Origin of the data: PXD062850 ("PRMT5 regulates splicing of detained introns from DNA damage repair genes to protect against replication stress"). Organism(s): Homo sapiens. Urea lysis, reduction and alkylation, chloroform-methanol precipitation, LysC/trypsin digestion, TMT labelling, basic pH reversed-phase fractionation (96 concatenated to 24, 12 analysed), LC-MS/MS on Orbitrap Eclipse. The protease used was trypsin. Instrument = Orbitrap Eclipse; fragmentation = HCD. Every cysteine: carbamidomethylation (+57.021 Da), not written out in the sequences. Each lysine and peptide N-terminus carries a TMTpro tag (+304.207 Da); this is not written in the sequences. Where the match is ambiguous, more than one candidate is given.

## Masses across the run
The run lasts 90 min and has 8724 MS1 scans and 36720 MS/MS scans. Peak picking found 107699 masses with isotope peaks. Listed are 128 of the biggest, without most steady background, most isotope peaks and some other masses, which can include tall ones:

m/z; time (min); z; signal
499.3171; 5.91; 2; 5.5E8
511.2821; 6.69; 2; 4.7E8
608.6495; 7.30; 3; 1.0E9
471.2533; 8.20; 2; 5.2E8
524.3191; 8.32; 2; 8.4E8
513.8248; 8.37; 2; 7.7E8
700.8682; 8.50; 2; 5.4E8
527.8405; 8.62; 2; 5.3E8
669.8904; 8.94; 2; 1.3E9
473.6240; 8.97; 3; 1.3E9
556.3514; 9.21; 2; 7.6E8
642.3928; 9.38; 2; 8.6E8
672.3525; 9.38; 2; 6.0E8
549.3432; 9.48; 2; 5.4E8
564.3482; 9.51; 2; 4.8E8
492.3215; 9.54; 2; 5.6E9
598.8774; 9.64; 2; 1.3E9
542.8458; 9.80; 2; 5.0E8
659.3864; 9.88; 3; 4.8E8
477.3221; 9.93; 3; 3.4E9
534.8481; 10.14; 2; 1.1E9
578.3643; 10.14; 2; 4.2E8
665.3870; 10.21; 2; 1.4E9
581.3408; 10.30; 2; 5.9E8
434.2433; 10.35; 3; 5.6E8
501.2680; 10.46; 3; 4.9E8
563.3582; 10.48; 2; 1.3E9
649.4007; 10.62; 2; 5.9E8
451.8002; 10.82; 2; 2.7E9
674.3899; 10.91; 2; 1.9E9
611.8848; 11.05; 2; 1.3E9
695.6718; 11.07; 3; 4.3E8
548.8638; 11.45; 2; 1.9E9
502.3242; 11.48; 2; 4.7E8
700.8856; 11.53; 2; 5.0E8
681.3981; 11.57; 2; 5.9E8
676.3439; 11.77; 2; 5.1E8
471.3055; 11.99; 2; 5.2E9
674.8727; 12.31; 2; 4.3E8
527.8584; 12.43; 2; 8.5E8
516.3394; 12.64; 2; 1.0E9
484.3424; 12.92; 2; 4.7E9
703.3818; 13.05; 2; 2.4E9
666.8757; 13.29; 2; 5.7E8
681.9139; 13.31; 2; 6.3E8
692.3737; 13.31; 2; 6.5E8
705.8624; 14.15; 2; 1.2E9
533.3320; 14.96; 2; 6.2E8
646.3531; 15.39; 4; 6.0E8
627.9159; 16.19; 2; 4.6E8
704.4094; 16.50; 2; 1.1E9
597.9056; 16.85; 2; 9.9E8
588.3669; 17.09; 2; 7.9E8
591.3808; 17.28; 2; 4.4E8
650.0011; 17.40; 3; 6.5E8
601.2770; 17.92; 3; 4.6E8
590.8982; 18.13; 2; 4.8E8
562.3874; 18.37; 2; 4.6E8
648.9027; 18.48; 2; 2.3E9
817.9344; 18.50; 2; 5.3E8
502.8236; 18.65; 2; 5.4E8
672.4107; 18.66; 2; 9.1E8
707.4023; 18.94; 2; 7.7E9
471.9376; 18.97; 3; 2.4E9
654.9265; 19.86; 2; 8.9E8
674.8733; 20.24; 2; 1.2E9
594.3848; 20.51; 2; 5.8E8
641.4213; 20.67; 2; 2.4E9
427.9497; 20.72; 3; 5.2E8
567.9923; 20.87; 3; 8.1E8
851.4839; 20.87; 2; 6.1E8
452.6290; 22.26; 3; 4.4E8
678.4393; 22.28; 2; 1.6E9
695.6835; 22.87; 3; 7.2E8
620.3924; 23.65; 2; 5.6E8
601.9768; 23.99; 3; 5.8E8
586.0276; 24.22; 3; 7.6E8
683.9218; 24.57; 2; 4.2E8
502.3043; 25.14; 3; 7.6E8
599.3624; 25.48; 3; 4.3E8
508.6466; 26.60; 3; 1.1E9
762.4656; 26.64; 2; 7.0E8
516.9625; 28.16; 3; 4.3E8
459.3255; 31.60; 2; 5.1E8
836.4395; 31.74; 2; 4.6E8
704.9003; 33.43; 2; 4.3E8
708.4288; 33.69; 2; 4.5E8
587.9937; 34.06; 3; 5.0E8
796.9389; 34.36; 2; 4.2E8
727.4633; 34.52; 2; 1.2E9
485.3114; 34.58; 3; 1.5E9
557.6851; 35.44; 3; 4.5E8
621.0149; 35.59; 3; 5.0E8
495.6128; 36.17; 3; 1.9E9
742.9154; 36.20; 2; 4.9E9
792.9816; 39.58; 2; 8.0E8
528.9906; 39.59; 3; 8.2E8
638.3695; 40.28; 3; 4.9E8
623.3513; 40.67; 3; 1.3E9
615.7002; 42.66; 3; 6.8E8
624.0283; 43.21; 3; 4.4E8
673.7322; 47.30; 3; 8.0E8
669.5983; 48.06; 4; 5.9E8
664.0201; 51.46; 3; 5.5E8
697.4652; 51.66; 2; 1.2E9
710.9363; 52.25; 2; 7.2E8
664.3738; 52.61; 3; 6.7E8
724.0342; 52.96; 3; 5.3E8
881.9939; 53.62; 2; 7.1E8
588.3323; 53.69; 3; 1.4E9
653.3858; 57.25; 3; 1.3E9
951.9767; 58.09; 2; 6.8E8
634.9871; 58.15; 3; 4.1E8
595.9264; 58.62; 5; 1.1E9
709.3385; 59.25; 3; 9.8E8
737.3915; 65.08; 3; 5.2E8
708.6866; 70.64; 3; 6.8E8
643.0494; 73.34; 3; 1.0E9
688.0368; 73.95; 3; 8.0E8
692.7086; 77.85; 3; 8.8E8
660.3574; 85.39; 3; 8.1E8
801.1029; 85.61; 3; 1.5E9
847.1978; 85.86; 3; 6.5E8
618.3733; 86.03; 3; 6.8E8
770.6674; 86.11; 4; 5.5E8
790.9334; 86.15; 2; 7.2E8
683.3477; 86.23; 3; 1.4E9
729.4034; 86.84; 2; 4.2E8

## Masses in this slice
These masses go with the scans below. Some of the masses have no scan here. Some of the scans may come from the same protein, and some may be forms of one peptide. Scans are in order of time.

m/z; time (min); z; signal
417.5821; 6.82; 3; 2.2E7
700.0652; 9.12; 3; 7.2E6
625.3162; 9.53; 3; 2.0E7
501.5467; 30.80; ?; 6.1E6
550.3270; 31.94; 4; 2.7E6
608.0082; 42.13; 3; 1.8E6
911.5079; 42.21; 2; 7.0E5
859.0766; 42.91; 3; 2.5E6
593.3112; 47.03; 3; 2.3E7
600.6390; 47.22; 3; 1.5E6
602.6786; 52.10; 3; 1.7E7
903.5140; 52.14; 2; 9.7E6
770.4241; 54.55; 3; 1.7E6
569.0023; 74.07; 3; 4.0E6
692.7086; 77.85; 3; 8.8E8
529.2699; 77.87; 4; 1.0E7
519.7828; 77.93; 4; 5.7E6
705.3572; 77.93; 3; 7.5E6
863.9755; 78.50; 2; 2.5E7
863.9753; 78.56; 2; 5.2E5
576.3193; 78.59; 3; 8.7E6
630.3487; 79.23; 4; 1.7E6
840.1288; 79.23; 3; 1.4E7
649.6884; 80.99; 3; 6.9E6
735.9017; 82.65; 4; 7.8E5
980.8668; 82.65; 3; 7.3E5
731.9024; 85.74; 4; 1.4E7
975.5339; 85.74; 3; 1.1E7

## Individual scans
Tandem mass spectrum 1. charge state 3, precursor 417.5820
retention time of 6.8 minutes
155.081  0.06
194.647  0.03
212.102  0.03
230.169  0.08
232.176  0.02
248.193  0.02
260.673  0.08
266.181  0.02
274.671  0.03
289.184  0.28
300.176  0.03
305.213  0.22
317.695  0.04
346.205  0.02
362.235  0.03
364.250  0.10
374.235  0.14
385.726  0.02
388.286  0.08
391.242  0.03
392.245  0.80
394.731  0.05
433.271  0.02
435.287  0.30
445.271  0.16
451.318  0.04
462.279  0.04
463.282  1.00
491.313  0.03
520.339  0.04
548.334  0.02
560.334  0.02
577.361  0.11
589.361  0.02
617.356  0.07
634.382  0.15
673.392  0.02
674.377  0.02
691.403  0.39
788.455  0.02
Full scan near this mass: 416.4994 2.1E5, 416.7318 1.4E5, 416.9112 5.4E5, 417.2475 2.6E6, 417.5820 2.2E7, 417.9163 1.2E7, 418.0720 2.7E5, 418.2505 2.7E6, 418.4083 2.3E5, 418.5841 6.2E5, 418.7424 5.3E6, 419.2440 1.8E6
Assigned peaks: -
Proposed peptide: unknown

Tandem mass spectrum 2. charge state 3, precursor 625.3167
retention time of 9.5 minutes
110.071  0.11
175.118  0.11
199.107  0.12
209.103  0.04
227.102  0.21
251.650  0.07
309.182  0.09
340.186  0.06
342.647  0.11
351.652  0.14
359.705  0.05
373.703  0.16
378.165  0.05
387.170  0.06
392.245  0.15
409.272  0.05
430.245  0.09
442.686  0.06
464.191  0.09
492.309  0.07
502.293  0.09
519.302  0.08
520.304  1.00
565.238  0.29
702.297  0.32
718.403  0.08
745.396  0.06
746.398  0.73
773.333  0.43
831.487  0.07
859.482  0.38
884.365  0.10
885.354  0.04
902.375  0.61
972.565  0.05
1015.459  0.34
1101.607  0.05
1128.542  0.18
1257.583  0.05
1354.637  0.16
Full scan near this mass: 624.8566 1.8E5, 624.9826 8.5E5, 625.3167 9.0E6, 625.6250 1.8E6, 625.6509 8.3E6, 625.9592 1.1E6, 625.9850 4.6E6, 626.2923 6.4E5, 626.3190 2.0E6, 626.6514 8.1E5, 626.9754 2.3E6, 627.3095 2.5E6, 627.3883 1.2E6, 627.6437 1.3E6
Assigned peaks: [(110.071, "immonium H"), (175.118, "y1"), (199.107, "internal PE-CO"), (209.103, "internal AH"), (227.102, "internal PE"), (340.186, "internal PEL"), (342.647, "y5-H2O²⁺"), (351.652, "y5²⁺"), (378.165, "y6-H2O²⁺"), (387.170, "y6²⁺"), (392.245, "b1"), (442.686, "y7-H2O²⁺"), (464.191, "y3"), (492.309, "a2"), (502.293, "b2-H2O"), (520.304, "b2"), (565.238, "y4"), (702.297, "y5"), (718.403, "a4"), (746.398, "b4"), (773.333, "y6"), (831.487, "a5"), (859.482, "b5"), (884.365, "y7-H2O"), (885.354, "y7-NH3"), (902.375, "y7"), (972.565, "b6"), (1015.459, "y8"), (1101.607, "b7"), (1128.542, "y9"), (1257.583, "y10"), (1354.637, "y11")]
Proposed peptide: SQPELIEAHTCER
Probability: 99%
Protein: Tubulin-specific chaperone D (TBCD, Q9BTW9)

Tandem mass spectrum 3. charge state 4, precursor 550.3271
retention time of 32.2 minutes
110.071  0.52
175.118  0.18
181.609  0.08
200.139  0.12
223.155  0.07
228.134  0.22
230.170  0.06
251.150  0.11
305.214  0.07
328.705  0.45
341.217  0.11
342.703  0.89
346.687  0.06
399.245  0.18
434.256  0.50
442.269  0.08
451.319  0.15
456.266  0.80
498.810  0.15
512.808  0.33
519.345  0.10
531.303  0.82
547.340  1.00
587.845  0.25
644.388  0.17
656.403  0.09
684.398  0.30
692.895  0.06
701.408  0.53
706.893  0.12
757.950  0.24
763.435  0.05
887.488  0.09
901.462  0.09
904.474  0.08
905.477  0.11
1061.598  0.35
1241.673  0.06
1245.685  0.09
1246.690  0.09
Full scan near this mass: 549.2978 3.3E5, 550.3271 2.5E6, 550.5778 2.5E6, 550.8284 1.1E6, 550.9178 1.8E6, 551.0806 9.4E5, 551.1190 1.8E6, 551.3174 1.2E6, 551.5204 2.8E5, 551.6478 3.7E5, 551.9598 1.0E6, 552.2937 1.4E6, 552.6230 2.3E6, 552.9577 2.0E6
Assigned peaks: [(110.071, "immonium H"), (175.118, "y1"), (200.139, "internal IN-CO"), (223.155, "internal LH-CO"), (228.134, "internal IN"), (251.150, "internal LH"), (305.214, "tag ion"), (341.217, "internal INL"), (342.703, "b3²⁺"), (399.245, "b4²⁺"), (434.256, "b1"), (456.266, "b5²⁺"), (512.808, "b6²⁺"), (519.345, "a2"), (531.303, "y6²⁺"), (547.340, "b2"), (587.845, "y7²⁺"), (644.388, "y8²⁺"), (656.403, "a3"), (684.398, "b3"), (692.895, "y9-NH3²⁺"), (701.408, "y9²⁺"), (757.950, "y10²⁺"), (887.488, "internal PNKQD"), (1061.598, "y6")]
Proposed peptide: ELHINLIPNKQDR
Probability: 99%
Protein: Heat shock protein HSP 90-alpha (HSP90AA1, P07900)

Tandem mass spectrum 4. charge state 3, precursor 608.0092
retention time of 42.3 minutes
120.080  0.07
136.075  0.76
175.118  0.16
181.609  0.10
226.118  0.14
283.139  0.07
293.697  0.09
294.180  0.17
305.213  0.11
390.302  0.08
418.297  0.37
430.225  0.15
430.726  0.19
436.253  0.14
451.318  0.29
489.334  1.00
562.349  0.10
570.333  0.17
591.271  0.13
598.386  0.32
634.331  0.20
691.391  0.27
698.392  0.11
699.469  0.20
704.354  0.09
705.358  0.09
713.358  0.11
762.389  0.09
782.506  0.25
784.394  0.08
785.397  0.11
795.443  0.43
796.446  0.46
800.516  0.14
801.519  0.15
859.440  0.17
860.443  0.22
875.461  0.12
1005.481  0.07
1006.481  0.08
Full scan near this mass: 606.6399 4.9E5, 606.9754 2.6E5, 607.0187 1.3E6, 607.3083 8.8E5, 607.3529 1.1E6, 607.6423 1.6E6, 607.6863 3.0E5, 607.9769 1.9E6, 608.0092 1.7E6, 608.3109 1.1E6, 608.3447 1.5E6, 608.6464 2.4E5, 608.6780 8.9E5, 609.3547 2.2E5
Assigned peaks: [(136.075, "immonium Y"), (175.118, "y1"), (226.118, "internal PQ"), (283.139, "internal PQG"), (305.213, "tag ion"), (390.302, "a1"), (418.297, "b1"), (430.225, "y8²⁺"), (489.334, "b2"), (570.333, "y6-CH4SO"), (634.331, "y6"), (698.392, "y7-CH4SO"), (699.469, "b4"), (762.389, "y7"), (782.506, "b5-H2O"), (795.443, "y8-CH4SO"), (800.516, "b5"), (859.440, "y8"), (1005.481, "y9-NH3"), (1006.481, "y9-NH3 iso1")]
Proposed peptide: LAPITYPQGLAM(+15.99)AR
Probability: 99%
Protein: Ras-related C3 botulinum toxin substrate 3 (RAC3, P60763)

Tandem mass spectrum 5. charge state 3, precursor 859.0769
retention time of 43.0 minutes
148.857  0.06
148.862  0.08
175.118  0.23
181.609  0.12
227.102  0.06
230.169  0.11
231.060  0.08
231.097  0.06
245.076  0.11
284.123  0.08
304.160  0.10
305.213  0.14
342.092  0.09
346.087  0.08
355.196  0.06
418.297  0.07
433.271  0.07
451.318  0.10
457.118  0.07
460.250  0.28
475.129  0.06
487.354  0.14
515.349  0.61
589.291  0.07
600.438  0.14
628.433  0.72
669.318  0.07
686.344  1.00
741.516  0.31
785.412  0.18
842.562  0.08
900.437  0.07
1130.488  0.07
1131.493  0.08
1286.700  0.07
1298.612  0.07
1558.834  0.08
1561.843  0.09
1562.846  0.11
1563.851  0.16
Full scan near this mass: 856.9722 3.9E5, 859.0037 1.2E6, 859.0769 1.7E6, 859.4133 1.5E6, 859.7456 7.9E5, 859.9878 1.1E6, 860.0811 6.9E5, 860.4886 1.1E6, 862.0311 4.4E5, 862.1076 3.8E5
Assigned peaks: [(175.118, "y1"), (227.102, "internal PE"), (231.060, "internal DD"), (231.097, "internal TE"), (245.076, "internal ED"), (284.123, "internal PEG"), (304.160, "y2"), (305.213, "tag ion"), (346.087, "internal DDD"), (460.250, "y4"), (475.129, "internal EDDD"), (487.354, "a2"), (515.349, "b2"), (589.291, "y5"), (600.438, "a3"), (628.433, "b3"), (669.318, "y6-NH3"), (686.344, "y6"), (741.516, "b4"), (785.412, "y7"), (842.562, "b5"), (900.437, "y8"), (1130.488, "y10"), (1131.493, "y10 iso1")]
Proposed peptide: PLILTEDDDEDDDVPEGVER
Probability: 99%
Protein: Tubulin-specific chaperone D (TBCD, Q9BTW9)

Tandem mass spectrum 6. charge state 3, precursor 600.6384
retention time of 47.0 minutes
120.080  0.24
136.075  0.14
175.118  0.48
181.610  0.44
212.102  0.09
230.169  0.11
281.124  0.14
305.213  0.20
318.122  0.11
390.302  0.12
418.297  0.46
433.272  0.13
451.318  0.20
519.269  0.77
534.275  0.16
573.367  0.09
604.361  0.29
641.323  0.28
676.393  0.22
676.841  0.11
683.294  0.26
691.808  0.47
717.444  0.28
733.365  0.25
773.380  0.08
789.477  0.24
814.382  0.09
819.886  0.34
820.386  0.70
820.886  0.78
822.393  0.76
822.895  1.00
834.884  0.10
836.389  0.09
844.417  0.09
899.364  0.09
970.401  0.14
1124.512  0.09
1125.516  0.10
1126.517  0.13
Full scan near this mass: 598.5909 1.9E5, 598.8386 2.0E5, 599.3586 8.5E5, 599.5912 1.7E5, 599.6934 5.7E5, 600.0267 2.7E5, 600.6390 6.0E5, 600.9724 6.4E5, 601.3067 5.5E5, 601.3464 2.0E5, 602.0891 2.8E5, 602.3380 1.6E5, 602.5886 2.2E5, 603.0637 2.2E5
Assigned peaks: [(120.080, "immonium F"), (175.118, "y1"), (305.213, "tag ion"), (318.122, "y2-NH3"), (390.302, "a1"), (418.297, "b1"), (519.269, "y4"), (683.294, "y12-NH3²⁺"), (691.808, "y12²⁺"), (733.365, "y6")]
Proposed peptide: LPPGFNDVDALCR plus a sodium ion in place of a proton (+21.982 Da), site not determined
Probability: 40%
Protein: Isoform 2 of Ribonucleoprotein PTB-binding 1 (RAVER1, Q8IY67-2) (or a close relative), if the peptide is right

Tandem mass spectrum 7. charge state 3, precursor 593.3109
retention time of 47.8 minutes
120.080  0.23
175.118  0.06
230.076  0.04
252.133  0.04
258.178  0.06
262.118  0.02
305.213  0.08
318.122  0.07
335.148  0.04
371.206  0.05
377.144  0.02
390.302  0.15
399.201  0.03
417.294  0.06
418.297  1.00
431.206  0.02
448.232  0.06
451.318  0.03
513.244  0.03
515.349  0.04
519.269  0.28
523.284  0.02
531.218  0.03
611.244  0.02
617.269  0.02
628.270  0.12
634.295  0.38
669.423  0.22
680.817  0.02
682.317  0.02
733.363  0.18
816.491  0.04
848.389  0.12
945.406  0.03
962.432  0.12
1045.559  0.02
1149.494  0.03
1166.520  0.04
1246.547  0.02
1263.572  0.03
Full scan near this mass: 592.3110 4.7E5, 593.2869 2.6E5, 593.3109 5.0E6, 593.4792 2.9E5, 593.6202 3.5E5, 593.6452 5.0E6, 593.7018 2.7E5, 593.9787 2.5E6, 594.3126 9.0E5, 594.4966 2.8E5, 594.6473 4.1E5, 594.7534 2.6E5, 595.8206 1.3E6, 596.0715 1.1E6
Assigned peaks: [(120.080, "immonium F"), (175.118, "y1"), (230.076, "internal ND"), (252.133, "internal PPG"), (262.118, "internal FN"), (305.213, "tag ion"), (318.122, "y2-NH3"), (335.148, "y2"), (377.144, "internal FND"), (390.302, "a1"), (399.201, "internal PPGF"), (418.297, "b1"), (431.206, "y3-NH3"), (448.232, "y3"), (513.244, "internal PPGFN"), (515.349, "b2"), (519.269, "y4"), (531.218, "internal PGFND"), (617.269, "y5-NH3"), (628.270, "internal PPGFND"), (634.295, "y5"), (669.423, "b4"), (680.817, "y12²⁺"), (733.363, "y6"), (816.491, "b5"), (848.389, "y7"), (945.406, "y8-NH3"), (962.432, "y8"), (1045.559, "b7"), (1149.494, "y10-NH3"), (1166.520, "y10"), (1246.547, "y11-NH3"), (1263.572, "y11")]
Proposed peptide: LPPGFNDVDALCR
Probability: 99%
Protein: Isoform 2 of Ribonucleoprotein PTB-binding 1 (RAVER1, Q8IY67-2) (or a close relative)

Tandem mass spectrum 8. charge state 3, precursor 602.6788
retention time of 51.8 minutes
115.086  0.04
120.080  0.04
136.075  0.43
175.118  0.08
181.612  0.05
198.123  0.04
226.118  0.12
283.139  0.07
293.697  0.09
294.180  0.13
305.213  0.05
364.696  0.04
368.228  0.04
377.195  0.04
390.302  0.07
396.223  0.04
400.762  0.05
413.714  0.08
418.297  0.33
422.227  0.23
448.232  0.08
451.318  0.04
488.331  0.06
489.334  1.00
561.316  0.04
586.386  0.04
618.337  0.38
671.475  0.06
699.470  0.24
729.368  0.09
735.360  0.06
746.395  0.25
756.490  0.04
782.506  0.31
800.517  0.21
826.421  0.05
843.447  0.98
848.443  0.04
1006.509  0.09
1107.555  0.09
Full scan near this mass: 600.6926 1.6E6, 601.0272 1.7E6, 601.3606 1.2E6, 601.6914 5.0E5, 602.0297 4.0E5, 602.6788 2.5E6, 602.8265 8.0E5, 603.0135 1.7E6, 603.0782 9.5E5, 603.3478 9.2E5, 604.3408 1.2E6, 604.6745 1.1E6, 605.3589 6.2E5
Against scan 4, the neutral mass is about 15.99 Da lighter. Shared peaks include scan 4's b1, b2, b4, b5 and y1. Shifted by that mass, divided by the ion's charge: that scan's y6 to 618.337, y7 to 746.395, y8 to 843.447, y8²⁺ to 422.227.
Assigned peaks: [(136.075, "immonium Y"), (175.118, "y1"), (198.123, "internal PQ-CO"), (226.118, "internal PQ"), (283.139, "internal PQG"), (305.213, "tag ion"), (377.195, "y3"), (390.302, "a1"), (396.223, "internal PQGL"), (413.714, "y8-NH3²⁺"), (418.297, "b1"), (422.227, "y8²⁺"), (448.232, "y4"), (489.334, "b2"), (561.316, "y5"), (586.386, "b3"), (618.337, "y6"), (671.475, "a4"), (699.470, "b4"), (729.368, "y7-NH3"), (746.395, "y7"), (782.506, "b5-H2O"), (800.517, "b5"), (826.421, "y8-NH3"), (843.447, "y8"), (1006.509, "y9"), (1107.555, "y10")]
Proposed peptide: LAPITYPQGLAMAR
Probability: 99%
Protein: Ras-related C3 botulinum toxin substrate 3 (RAC3, P60763)

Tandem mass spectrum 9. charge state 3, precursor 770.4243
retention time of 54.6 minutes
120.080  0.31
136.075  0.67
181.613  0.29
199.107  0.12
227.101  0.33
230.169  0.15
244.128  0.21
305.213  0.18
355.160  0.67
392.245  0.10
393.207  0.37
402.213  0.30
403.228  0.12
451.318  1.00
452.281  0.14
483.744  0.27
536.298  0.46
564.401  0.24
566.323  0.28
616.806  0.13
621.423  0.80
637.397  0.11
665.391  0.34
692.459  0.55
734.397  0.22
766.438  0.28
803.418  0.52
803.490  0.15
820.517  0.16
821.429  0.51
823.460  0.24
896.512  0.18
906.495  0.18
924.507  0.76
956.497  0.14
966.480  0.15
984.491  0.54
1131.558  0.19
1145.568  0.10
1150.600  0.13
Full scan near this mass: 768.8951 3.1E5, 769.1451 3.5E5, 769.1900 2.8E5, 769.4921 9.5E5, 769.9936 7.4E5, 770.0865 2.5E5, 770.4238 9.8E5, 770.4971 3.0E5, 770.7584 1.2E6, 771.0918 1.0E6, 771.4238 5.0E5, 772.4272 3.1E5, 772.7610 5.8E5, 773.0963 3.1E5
Assigned peaks: [(120.080, "immonium F"), (136.075, "immonium Y"), (199.107, "internal PT"), (305.213, "tag ion"), (392.245, "b1"), (451.318, "y1"), (536.298, "b3"), (564.401, "y2"), (621.423, "y3"), (692.459, "y4"), (734.397, "b5"), (803.418, "b6-H2O"), (803.490, "y5-NH3"), (820.517, "y5"), (821.429, "b6"), (956.497, "a7"), (966.480, "b7-H2O"), (984.491, "b7"), (1131.558, "b8")]
Proposed peptide: SGSPTSYFTSGLQAGLK
Probability: 99%
Protein: Isoform 2 of Ribonucleoprotein PTB-binding 1 (RAVER1, Q8IY67-2) (or a close relative)

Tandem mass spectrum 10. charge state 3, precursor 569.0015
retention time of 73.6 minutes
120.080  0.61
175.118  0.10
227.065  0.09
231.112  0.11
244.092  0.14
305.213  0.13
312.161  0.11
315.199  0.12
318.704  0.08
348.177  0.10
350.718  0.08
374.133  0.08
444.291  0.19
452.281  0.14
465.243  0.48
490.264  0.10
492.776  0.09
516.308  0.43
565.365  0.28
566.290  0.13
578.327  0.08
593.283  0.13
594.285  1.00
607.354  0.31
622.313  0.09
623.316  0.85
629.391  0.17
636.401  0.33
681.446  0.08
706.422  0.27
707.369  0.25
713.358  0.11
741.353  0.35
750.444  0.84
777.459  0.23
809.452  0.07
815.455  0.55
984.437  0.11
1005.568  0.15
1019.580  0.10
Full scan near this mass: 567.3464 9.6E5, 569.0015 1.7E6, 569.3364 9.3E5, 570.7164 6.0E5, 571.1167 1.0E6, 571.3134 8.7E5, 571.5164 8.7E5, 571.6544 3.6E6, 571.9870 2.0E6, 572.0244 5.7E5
Assigned peaks: [(175.118, "y1"), (305.213, "tag ion"), (444.291, "y4"), (516.308, "b2"), (607.354, "y5"), (629.391, "b3"), (706.422, "y6"), (777.459, "y7"), (815.455, "b5"), (1005.568, "y9")]
Proposed peptide: PNLADLAVYGVLR
Probability: 99%
Protein: Prostaglandin E synthase 2 (PTGES2, Q9H7Z7)

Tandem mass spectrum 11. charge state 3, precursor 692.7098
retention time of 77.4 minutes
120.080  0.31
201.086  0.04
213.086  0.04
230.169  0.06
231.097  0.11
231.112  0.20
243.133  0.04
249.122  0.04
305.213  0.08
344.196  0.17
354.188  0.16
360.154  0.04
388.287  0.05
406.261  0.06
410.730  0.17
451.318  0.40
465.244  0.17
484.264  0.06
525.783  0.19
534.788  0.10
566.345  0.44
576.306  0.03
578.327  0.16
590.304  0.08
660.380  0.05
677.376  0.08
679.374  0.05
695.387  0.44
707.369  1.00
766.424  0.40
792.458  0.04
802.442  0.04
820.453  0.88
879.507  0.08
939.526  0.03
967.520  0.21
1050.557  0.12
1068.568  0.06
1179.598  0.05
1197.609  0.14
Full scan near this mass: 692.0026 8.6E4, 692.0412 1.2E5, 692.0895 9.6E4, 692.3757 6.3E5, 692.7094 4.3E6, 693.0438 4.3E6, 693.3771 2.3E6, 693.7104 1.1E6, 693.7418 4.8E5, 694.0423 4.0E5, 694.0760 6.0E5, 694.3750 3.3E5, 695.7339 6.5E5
Assigned peaks: [(120.080, "immonium F"), (201.086, "internal AE"), (213.086, "internal TE-H2O"), (231.097, "internal TE"), (231.112, "internal FT-H2O"), (243.133, "internal LE"), (249.122, "internal FT"), (305.213, "tag ion"), (451.318, "y1"), (465.244, "b1"), (566.345, "y2"), (578.327, "b2"), (677.376, "y3-H2O"), (679.374, "a3"), (695.387, "y3"), (707.369, "b3"), (766.424, "y4"), (792.458, "a4"), (802.442, "b4-H2O"), (820.453, "b4"), (879.507, "y5"), (939.526, "a5"), (967.520, "b5"), (1050.557, "b6-H2O"), (1068.568, "b6"), (1179.598, "b7-H2O"), (1197.609, "b7")]
Proposed peptide: CLELFTELAEDK
Probability: 99%
Protein: Heat shock protein HSP 90-alpha (HSP90AA1, P07900)

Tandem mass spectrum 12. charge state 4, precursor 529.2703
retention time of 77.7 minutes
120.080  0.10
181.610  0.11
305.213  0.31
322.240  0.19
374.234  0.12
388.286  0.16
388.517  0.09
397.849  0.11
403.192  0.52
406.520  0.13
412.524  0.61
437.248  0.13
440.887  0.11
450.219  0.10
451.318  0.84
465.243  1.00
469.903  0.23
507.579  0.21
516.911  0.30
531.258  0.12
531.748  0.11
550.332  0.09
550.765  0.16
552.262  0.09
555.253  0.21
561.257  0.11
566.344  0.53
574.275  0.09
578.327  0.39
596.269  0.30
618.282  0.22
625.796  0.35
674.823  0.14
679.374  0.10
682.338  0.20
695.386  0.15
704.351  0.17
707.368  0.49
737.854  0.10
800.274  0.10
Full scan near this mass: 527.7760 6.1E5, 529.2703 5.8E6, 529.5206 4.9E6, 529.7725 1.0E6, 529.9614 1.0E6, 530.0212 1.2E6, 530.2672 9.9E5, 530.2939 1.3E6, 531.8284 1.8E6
Against scan 11, this peptide measures about 37.94 Da heavier. Recurring here: that scan's b1, b2, b3, y1, y2 and y3.
Assigned peaks: [(120.080, "immonium F"), (305.213, "tag ion"), (437.248, "a1"), (451.318, "y1"), (465.243, "b1"), (550.332, "a2"), (566.344, "y2"), (574.275, "y7²⁺"), (578.327, "b2"), (679.374, "a3"), (695.386, "y3"), (704.351, "y9²⁺"), (707.368, "b3")]
Proposed peptide: CLELFTELAEDK with a calcium ion in place of two protons (+37.947 Da) (unlocalised)
Probability: 90%
Protein: Heat shock protein HSP 90-alpha (HSP90AA1, P07900)

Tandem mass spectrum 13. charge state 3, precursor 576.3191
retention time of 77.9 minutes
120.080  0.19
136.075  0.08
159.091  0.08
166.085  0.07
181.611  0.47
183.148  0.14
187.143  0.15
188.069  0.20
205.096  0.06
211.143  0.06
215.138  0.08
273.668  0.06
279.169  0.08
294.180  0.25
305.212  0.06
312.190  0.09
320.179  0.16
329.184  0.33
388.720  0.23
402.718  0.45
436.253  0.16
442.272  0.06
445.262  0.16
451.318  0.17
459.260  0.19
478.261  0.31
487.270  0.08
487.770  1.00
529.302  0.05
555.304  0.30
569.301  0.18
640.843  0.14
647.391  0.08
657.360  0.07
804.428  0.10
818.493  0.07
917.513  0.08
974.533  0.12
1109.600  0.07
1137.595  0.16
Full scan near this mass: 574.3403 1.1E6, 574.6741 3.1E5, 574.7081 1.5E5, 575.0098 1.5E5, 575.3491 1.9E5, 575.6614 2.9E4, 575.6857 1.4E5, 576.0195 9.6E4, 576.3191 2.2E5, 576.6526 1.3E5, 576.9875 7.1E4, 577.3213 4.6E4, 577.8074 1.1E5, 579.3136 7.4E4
Assigned peaks: [(120.080, "immonium F"), (136.075, "immonium Y"), (166.085, "y1"), (183.148, "internal PI-CO"), (187.143, "internal IT-CO"), (211.143, "internal PI"), (215.138, "internal IT"), (279.169, "y2"), (294.180, "internal PIT-H2O"), (305.212, "tag ion"), (312.190, "internal PIT"), (320.179, "b3-H2O²⁺"), (329.184, "b3²⁺"), (402.718, "b4²⁺"), (442.272, "b1"), (459.260, "b5²⁺"), (487.770, "b6²⁺"), (529.302, "b2"), (569.301, "b7²⁺"), (657.360, "b3"), (804.428, "b4"), (917.513, "b5"), (974.533, "b6"), (1109.600, "a7"), (1137.595, "b7")]
Proposed peptide: HSQFIGYPITLF
Probability: 99%
Protein: Heat shock protein HSP 90-alpha (HSP90AA1, P07900) (or a close relative)

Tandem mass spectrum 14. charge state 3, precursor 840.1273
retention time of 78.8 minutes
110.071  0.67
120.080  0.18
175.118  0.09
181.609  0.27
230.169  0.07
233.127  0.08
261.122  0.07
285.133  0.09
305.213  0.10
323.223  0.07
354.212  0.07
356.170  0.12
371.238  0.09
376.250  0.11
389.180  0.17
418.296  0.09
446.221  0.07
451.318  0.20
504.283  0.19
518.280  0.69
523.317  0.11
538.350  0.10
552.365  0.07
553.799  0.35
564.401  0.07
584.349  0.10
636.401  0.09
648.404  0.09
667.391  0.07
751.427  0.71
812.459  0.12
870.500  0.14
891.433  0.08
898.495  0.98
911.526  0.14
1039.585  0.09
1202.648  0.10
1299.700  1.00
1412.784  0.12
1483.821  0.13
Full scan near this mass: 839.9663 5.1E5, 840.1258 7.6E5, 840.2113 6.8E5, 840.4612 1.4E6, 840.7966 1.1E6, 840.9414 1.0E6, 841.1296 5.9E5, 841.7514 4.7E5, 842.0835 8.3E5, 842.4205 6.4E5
Assigned peaks: [(110.071, "immonium H"), (120.080, "immonium F"), (175.118, "y1"), (233.127, "internal PY-CO"), (261.122, "internal PY"), (285.133, "internal FH"), (305.213, "tag ion"), (354.212, "y3-NH3"), (356.170, "internal FHA"), (371.238, "y3"), (376.250, "b1"), (389.180, "internal PYQ"), (518.280, "b6²⁺"), (523.317, "b2"), (553.799, "b7²⁺"), (584.349, "y5"), (636.401, "b3"), (751.427, "b4"), (812.459, "y7"), (870.500, "a5"), (898.495, "b5"), (911.526, "y8"), (1039.585, "y9"), (1202.648, "y10"), (1299.700, "y11"), (1412.784, "y12"), (1483.821, "y13")]
Proposed peptide: AFLDFHALPYQVVEVNPVR
Probability: 99%
Protein: Prostaglandin E synthase 2 (PTGES2, Q9H7Z7)

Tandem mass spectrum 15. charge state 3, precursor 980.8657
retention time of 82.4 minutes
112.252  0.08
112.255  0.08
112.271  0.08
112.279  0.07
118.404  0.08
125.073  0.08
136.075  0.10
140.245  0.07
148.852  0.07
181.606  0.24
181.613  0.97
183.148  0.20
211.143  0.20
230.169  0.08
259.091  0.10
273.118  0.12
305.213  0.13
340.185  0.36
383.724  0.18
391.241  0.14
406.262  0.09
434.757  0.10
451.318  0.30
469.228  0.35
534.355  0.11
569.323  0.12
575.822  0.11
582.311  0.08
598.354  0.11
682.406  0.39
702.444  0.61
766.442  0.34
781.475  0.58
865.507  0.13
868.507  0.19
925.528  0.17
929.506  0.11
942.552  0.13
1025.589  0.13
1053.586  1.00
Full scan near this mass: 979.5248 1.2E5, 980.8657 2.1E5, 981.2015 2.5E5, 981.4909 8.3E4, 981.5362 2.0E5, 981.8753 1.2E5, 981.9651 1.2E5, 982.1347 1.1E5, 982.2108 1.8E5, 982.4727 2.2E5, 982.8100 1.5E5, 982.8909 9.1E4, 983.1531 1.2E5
Assigned peaks: [(136.075, "immonium Y"), (183.148, "internal PL-CO"), (211.143, "internal PL"), (259.091, "internal EE"), (273.118, "internal SGQ"), (305.213, "tag ion"), (340.185, "internal PLE"), (383.724, "y4²⁺"), (406.262, "b1"), (451.318, "y1"), (469.228, "internal PLEE"), (534.355, "y2-CH4SO"), (569.323, "b2"), (582.311, "internal PLEEI"), (598.354, "y2"), (682.406, "b3"), (702.444, "y4-CH4SO"), (766.442, "y4"), (781.475, "b4"), (865.507, "y5-CH4SO"), (868.507, "b5"), (925.528, "b6"), (929.506, "y5"), (1025.589, "a7"), (1053.586, "b7")]
Proposed peptide: TYLVSGQPLEEIITYYPAM(+15.99)K
Probability: 99%
Protein: Prostaglandin E synthase 2 (PTGES2, Q9H7Z7)

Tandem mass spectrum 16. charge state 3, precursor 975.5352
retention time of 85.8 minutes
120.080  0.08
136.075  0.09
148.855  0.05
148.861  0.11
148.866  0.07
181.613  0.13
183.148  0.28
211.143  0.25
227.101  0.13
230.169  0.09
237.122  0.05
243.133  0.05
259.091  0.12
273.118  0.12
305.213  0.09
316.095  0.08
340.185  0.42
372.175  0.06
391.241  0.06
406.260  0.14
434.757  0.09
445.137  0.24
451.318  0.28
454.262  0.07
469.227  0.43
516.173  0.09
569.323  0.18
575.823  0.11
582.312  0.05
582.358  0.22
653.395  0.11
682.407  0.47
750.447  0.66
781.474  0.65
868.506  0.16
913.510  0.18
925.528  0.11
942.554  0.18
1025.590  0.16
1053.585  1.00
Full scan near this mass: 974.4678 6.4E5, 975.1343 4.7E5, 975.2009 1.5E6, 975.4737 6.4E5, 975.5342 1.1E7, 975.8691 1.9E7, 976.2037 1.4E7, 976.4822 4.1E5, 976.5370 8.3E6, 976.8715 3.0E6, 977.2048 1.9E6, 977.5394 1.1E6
Compared with scan 15, the neutral mass is about 15.99 Da lighter. Shared peaks include that scan's b1, b2, b3, b4, b5, b6, b7 and y1. Shifted by that mass: scan 15's y2 to 582.358, y4 to 750.447, y5 to 913.510.
Assigned peaks: [(136.075, "immonium Y"), (183.148, "internal PL-CO"), (211.143, "internal PL"), (243.133, "internal LE"), (259.091, "internal EE"), (273.118, "internal SGQ"), (305.213, "tag ion"), (340.185, "internal PLE"), (372.175, "internal LEE"), (406.260, "b1"), (451.318, "y1"), (469.227, "internal PLEE"), (569.323, "b2"), (582.312, "internal PLEEI"), (582.358, "y2"), (653.395, "y3"), (682.407, "b3"), (750.447, "y4"), (781.474, "b4"), (868.506, "b5"), (913.510, "y5"), (925.528, "b6"), (1025.590, "a7"), (1053.585, "b7")]
Proposed peptide: TYLVSGQPLEEIITYYPAMK
Probability: 99%
Protein: Prostaglandin E synthase 2 (PTGES2, Q9H7Z7)

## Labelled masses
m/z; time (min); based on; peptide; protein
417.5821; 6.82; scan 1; unassigned; -
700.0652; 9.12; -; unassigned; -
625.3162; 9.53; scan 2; SQPELIEAHTCER; TBCD
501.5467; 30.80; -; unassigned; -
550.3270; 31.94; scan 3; ELHINLIPNKQDR; HSP90AA1
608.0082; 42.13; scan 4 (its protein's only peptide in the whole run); LAPITYPQGLAM(+15.99)AR; RAC3 (rests on one peptide)
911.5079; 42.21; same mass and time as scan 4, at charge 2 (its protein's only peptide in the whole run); LAPITYPQGLAM(+15.99)AR; RAC3 (rests on one peptide)
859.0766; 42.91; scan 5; PLILTEDDDEDDDVPEGVER; TBCD
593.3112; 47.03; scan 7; LPPGFNDVDALCR; RAVER1 (or a close relative)
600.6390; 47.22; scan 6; LPPGFNDVDALCR, carrying a sodium ion in place of a proton (+21.982 Da) at an undetermined site (only a guess); RAVER1 (or a close relative), if the peptide is right
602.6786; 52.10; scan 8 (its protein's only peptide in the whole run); LAPITYPQGLAMAR; RAC3 (rests on one peptide)
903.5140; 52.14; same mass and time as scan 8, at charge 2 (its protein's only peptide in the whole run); LAPITYPQGLAMAR; RAC3 (rests on one peptide)
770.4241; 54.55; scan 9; SGSPTSYFTSGLQAGLK; RAVER1 (or a close relative)
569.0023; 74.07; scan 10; PNLADLAVYGVLR; PTGES2
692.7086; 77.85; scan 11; CLELFTELAEDK; HSP90AA1
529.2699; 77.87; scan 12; CLELFTELAEDK and a calcium ion in place of two protons (+37.947 Da), position not fixed by the fragments; HSP90AA1
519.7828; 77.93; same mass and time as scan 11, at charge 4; CLELFTELAEDK; HSP90AA1
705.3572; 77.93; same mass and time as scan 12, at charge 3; CLELFTELAEDK with a calcium ion in place of two protons (+37.947 Da); the site is not settled; HSP90AA1
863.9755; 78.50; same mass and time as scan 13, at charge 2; HSQFIGYPITLF; HSP90AA1 (or a close relative)
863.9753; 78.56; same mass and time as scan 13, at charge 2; HSQFIGYPITLF; HSP90AA1 (or a close relative)
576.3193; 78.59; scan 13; HSQFIGYPITLF; HSP90AA1 (or a close relative)
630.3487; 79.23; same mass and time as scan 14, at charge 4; AFLDFHALPYQVVEVNPVR; PTGES2
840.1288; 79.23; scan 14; AFLDFHALPYQVVEVNPVR; PTGES2
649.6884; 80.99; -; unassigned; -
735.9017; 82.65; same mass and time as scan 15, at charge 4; TYLVSGQPLEEIITYYPAM(+15.99)K; PTGES2
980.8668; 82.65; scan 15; TYLVSGQPLEEIITYYPAM(+15.99)K; PTGES2
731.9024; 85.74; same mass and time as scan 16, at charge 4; TYLVSGQPLEEIITYYPAMK; PTGES2
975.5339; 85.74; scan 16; TYLVSGQPLEEIITYYPAMK; PTGES2

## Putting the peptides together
- Scans 2 and 5: 2 peptides of Tubulin-specific chaperone D (TBCD, Q9BTW9). These scans cover residues 341-360 and 889-901 of its 1192 residues.
- Scans 3, 11, 12 and 13: 3 peptides of Heat shock protein HSP 90-alpha (HSP90AA1, P07900). These scans cover residues 75-87, 210-221 and 420-431 of its 732 residues. 1 of the peptides could also come from a close relative.
- Scans 7 and 9: 2 peptides of Isoform 2 of Ribonucleoprotein PTB-binding 1 (RAVER1, Q8IY67-2). These scans cover residues 228-240 and 641-657 of its 739 residues. Each could also come from a close relative. Scan 6 may belong here too.
- Scans 10, 14, 15 and 16: 3 peptides of Prostaglandin E synthase 2 (PTGES2, Q9H7Z7). These scans cover residues 118-136, 174-193 and 330-342 of its 377 residues.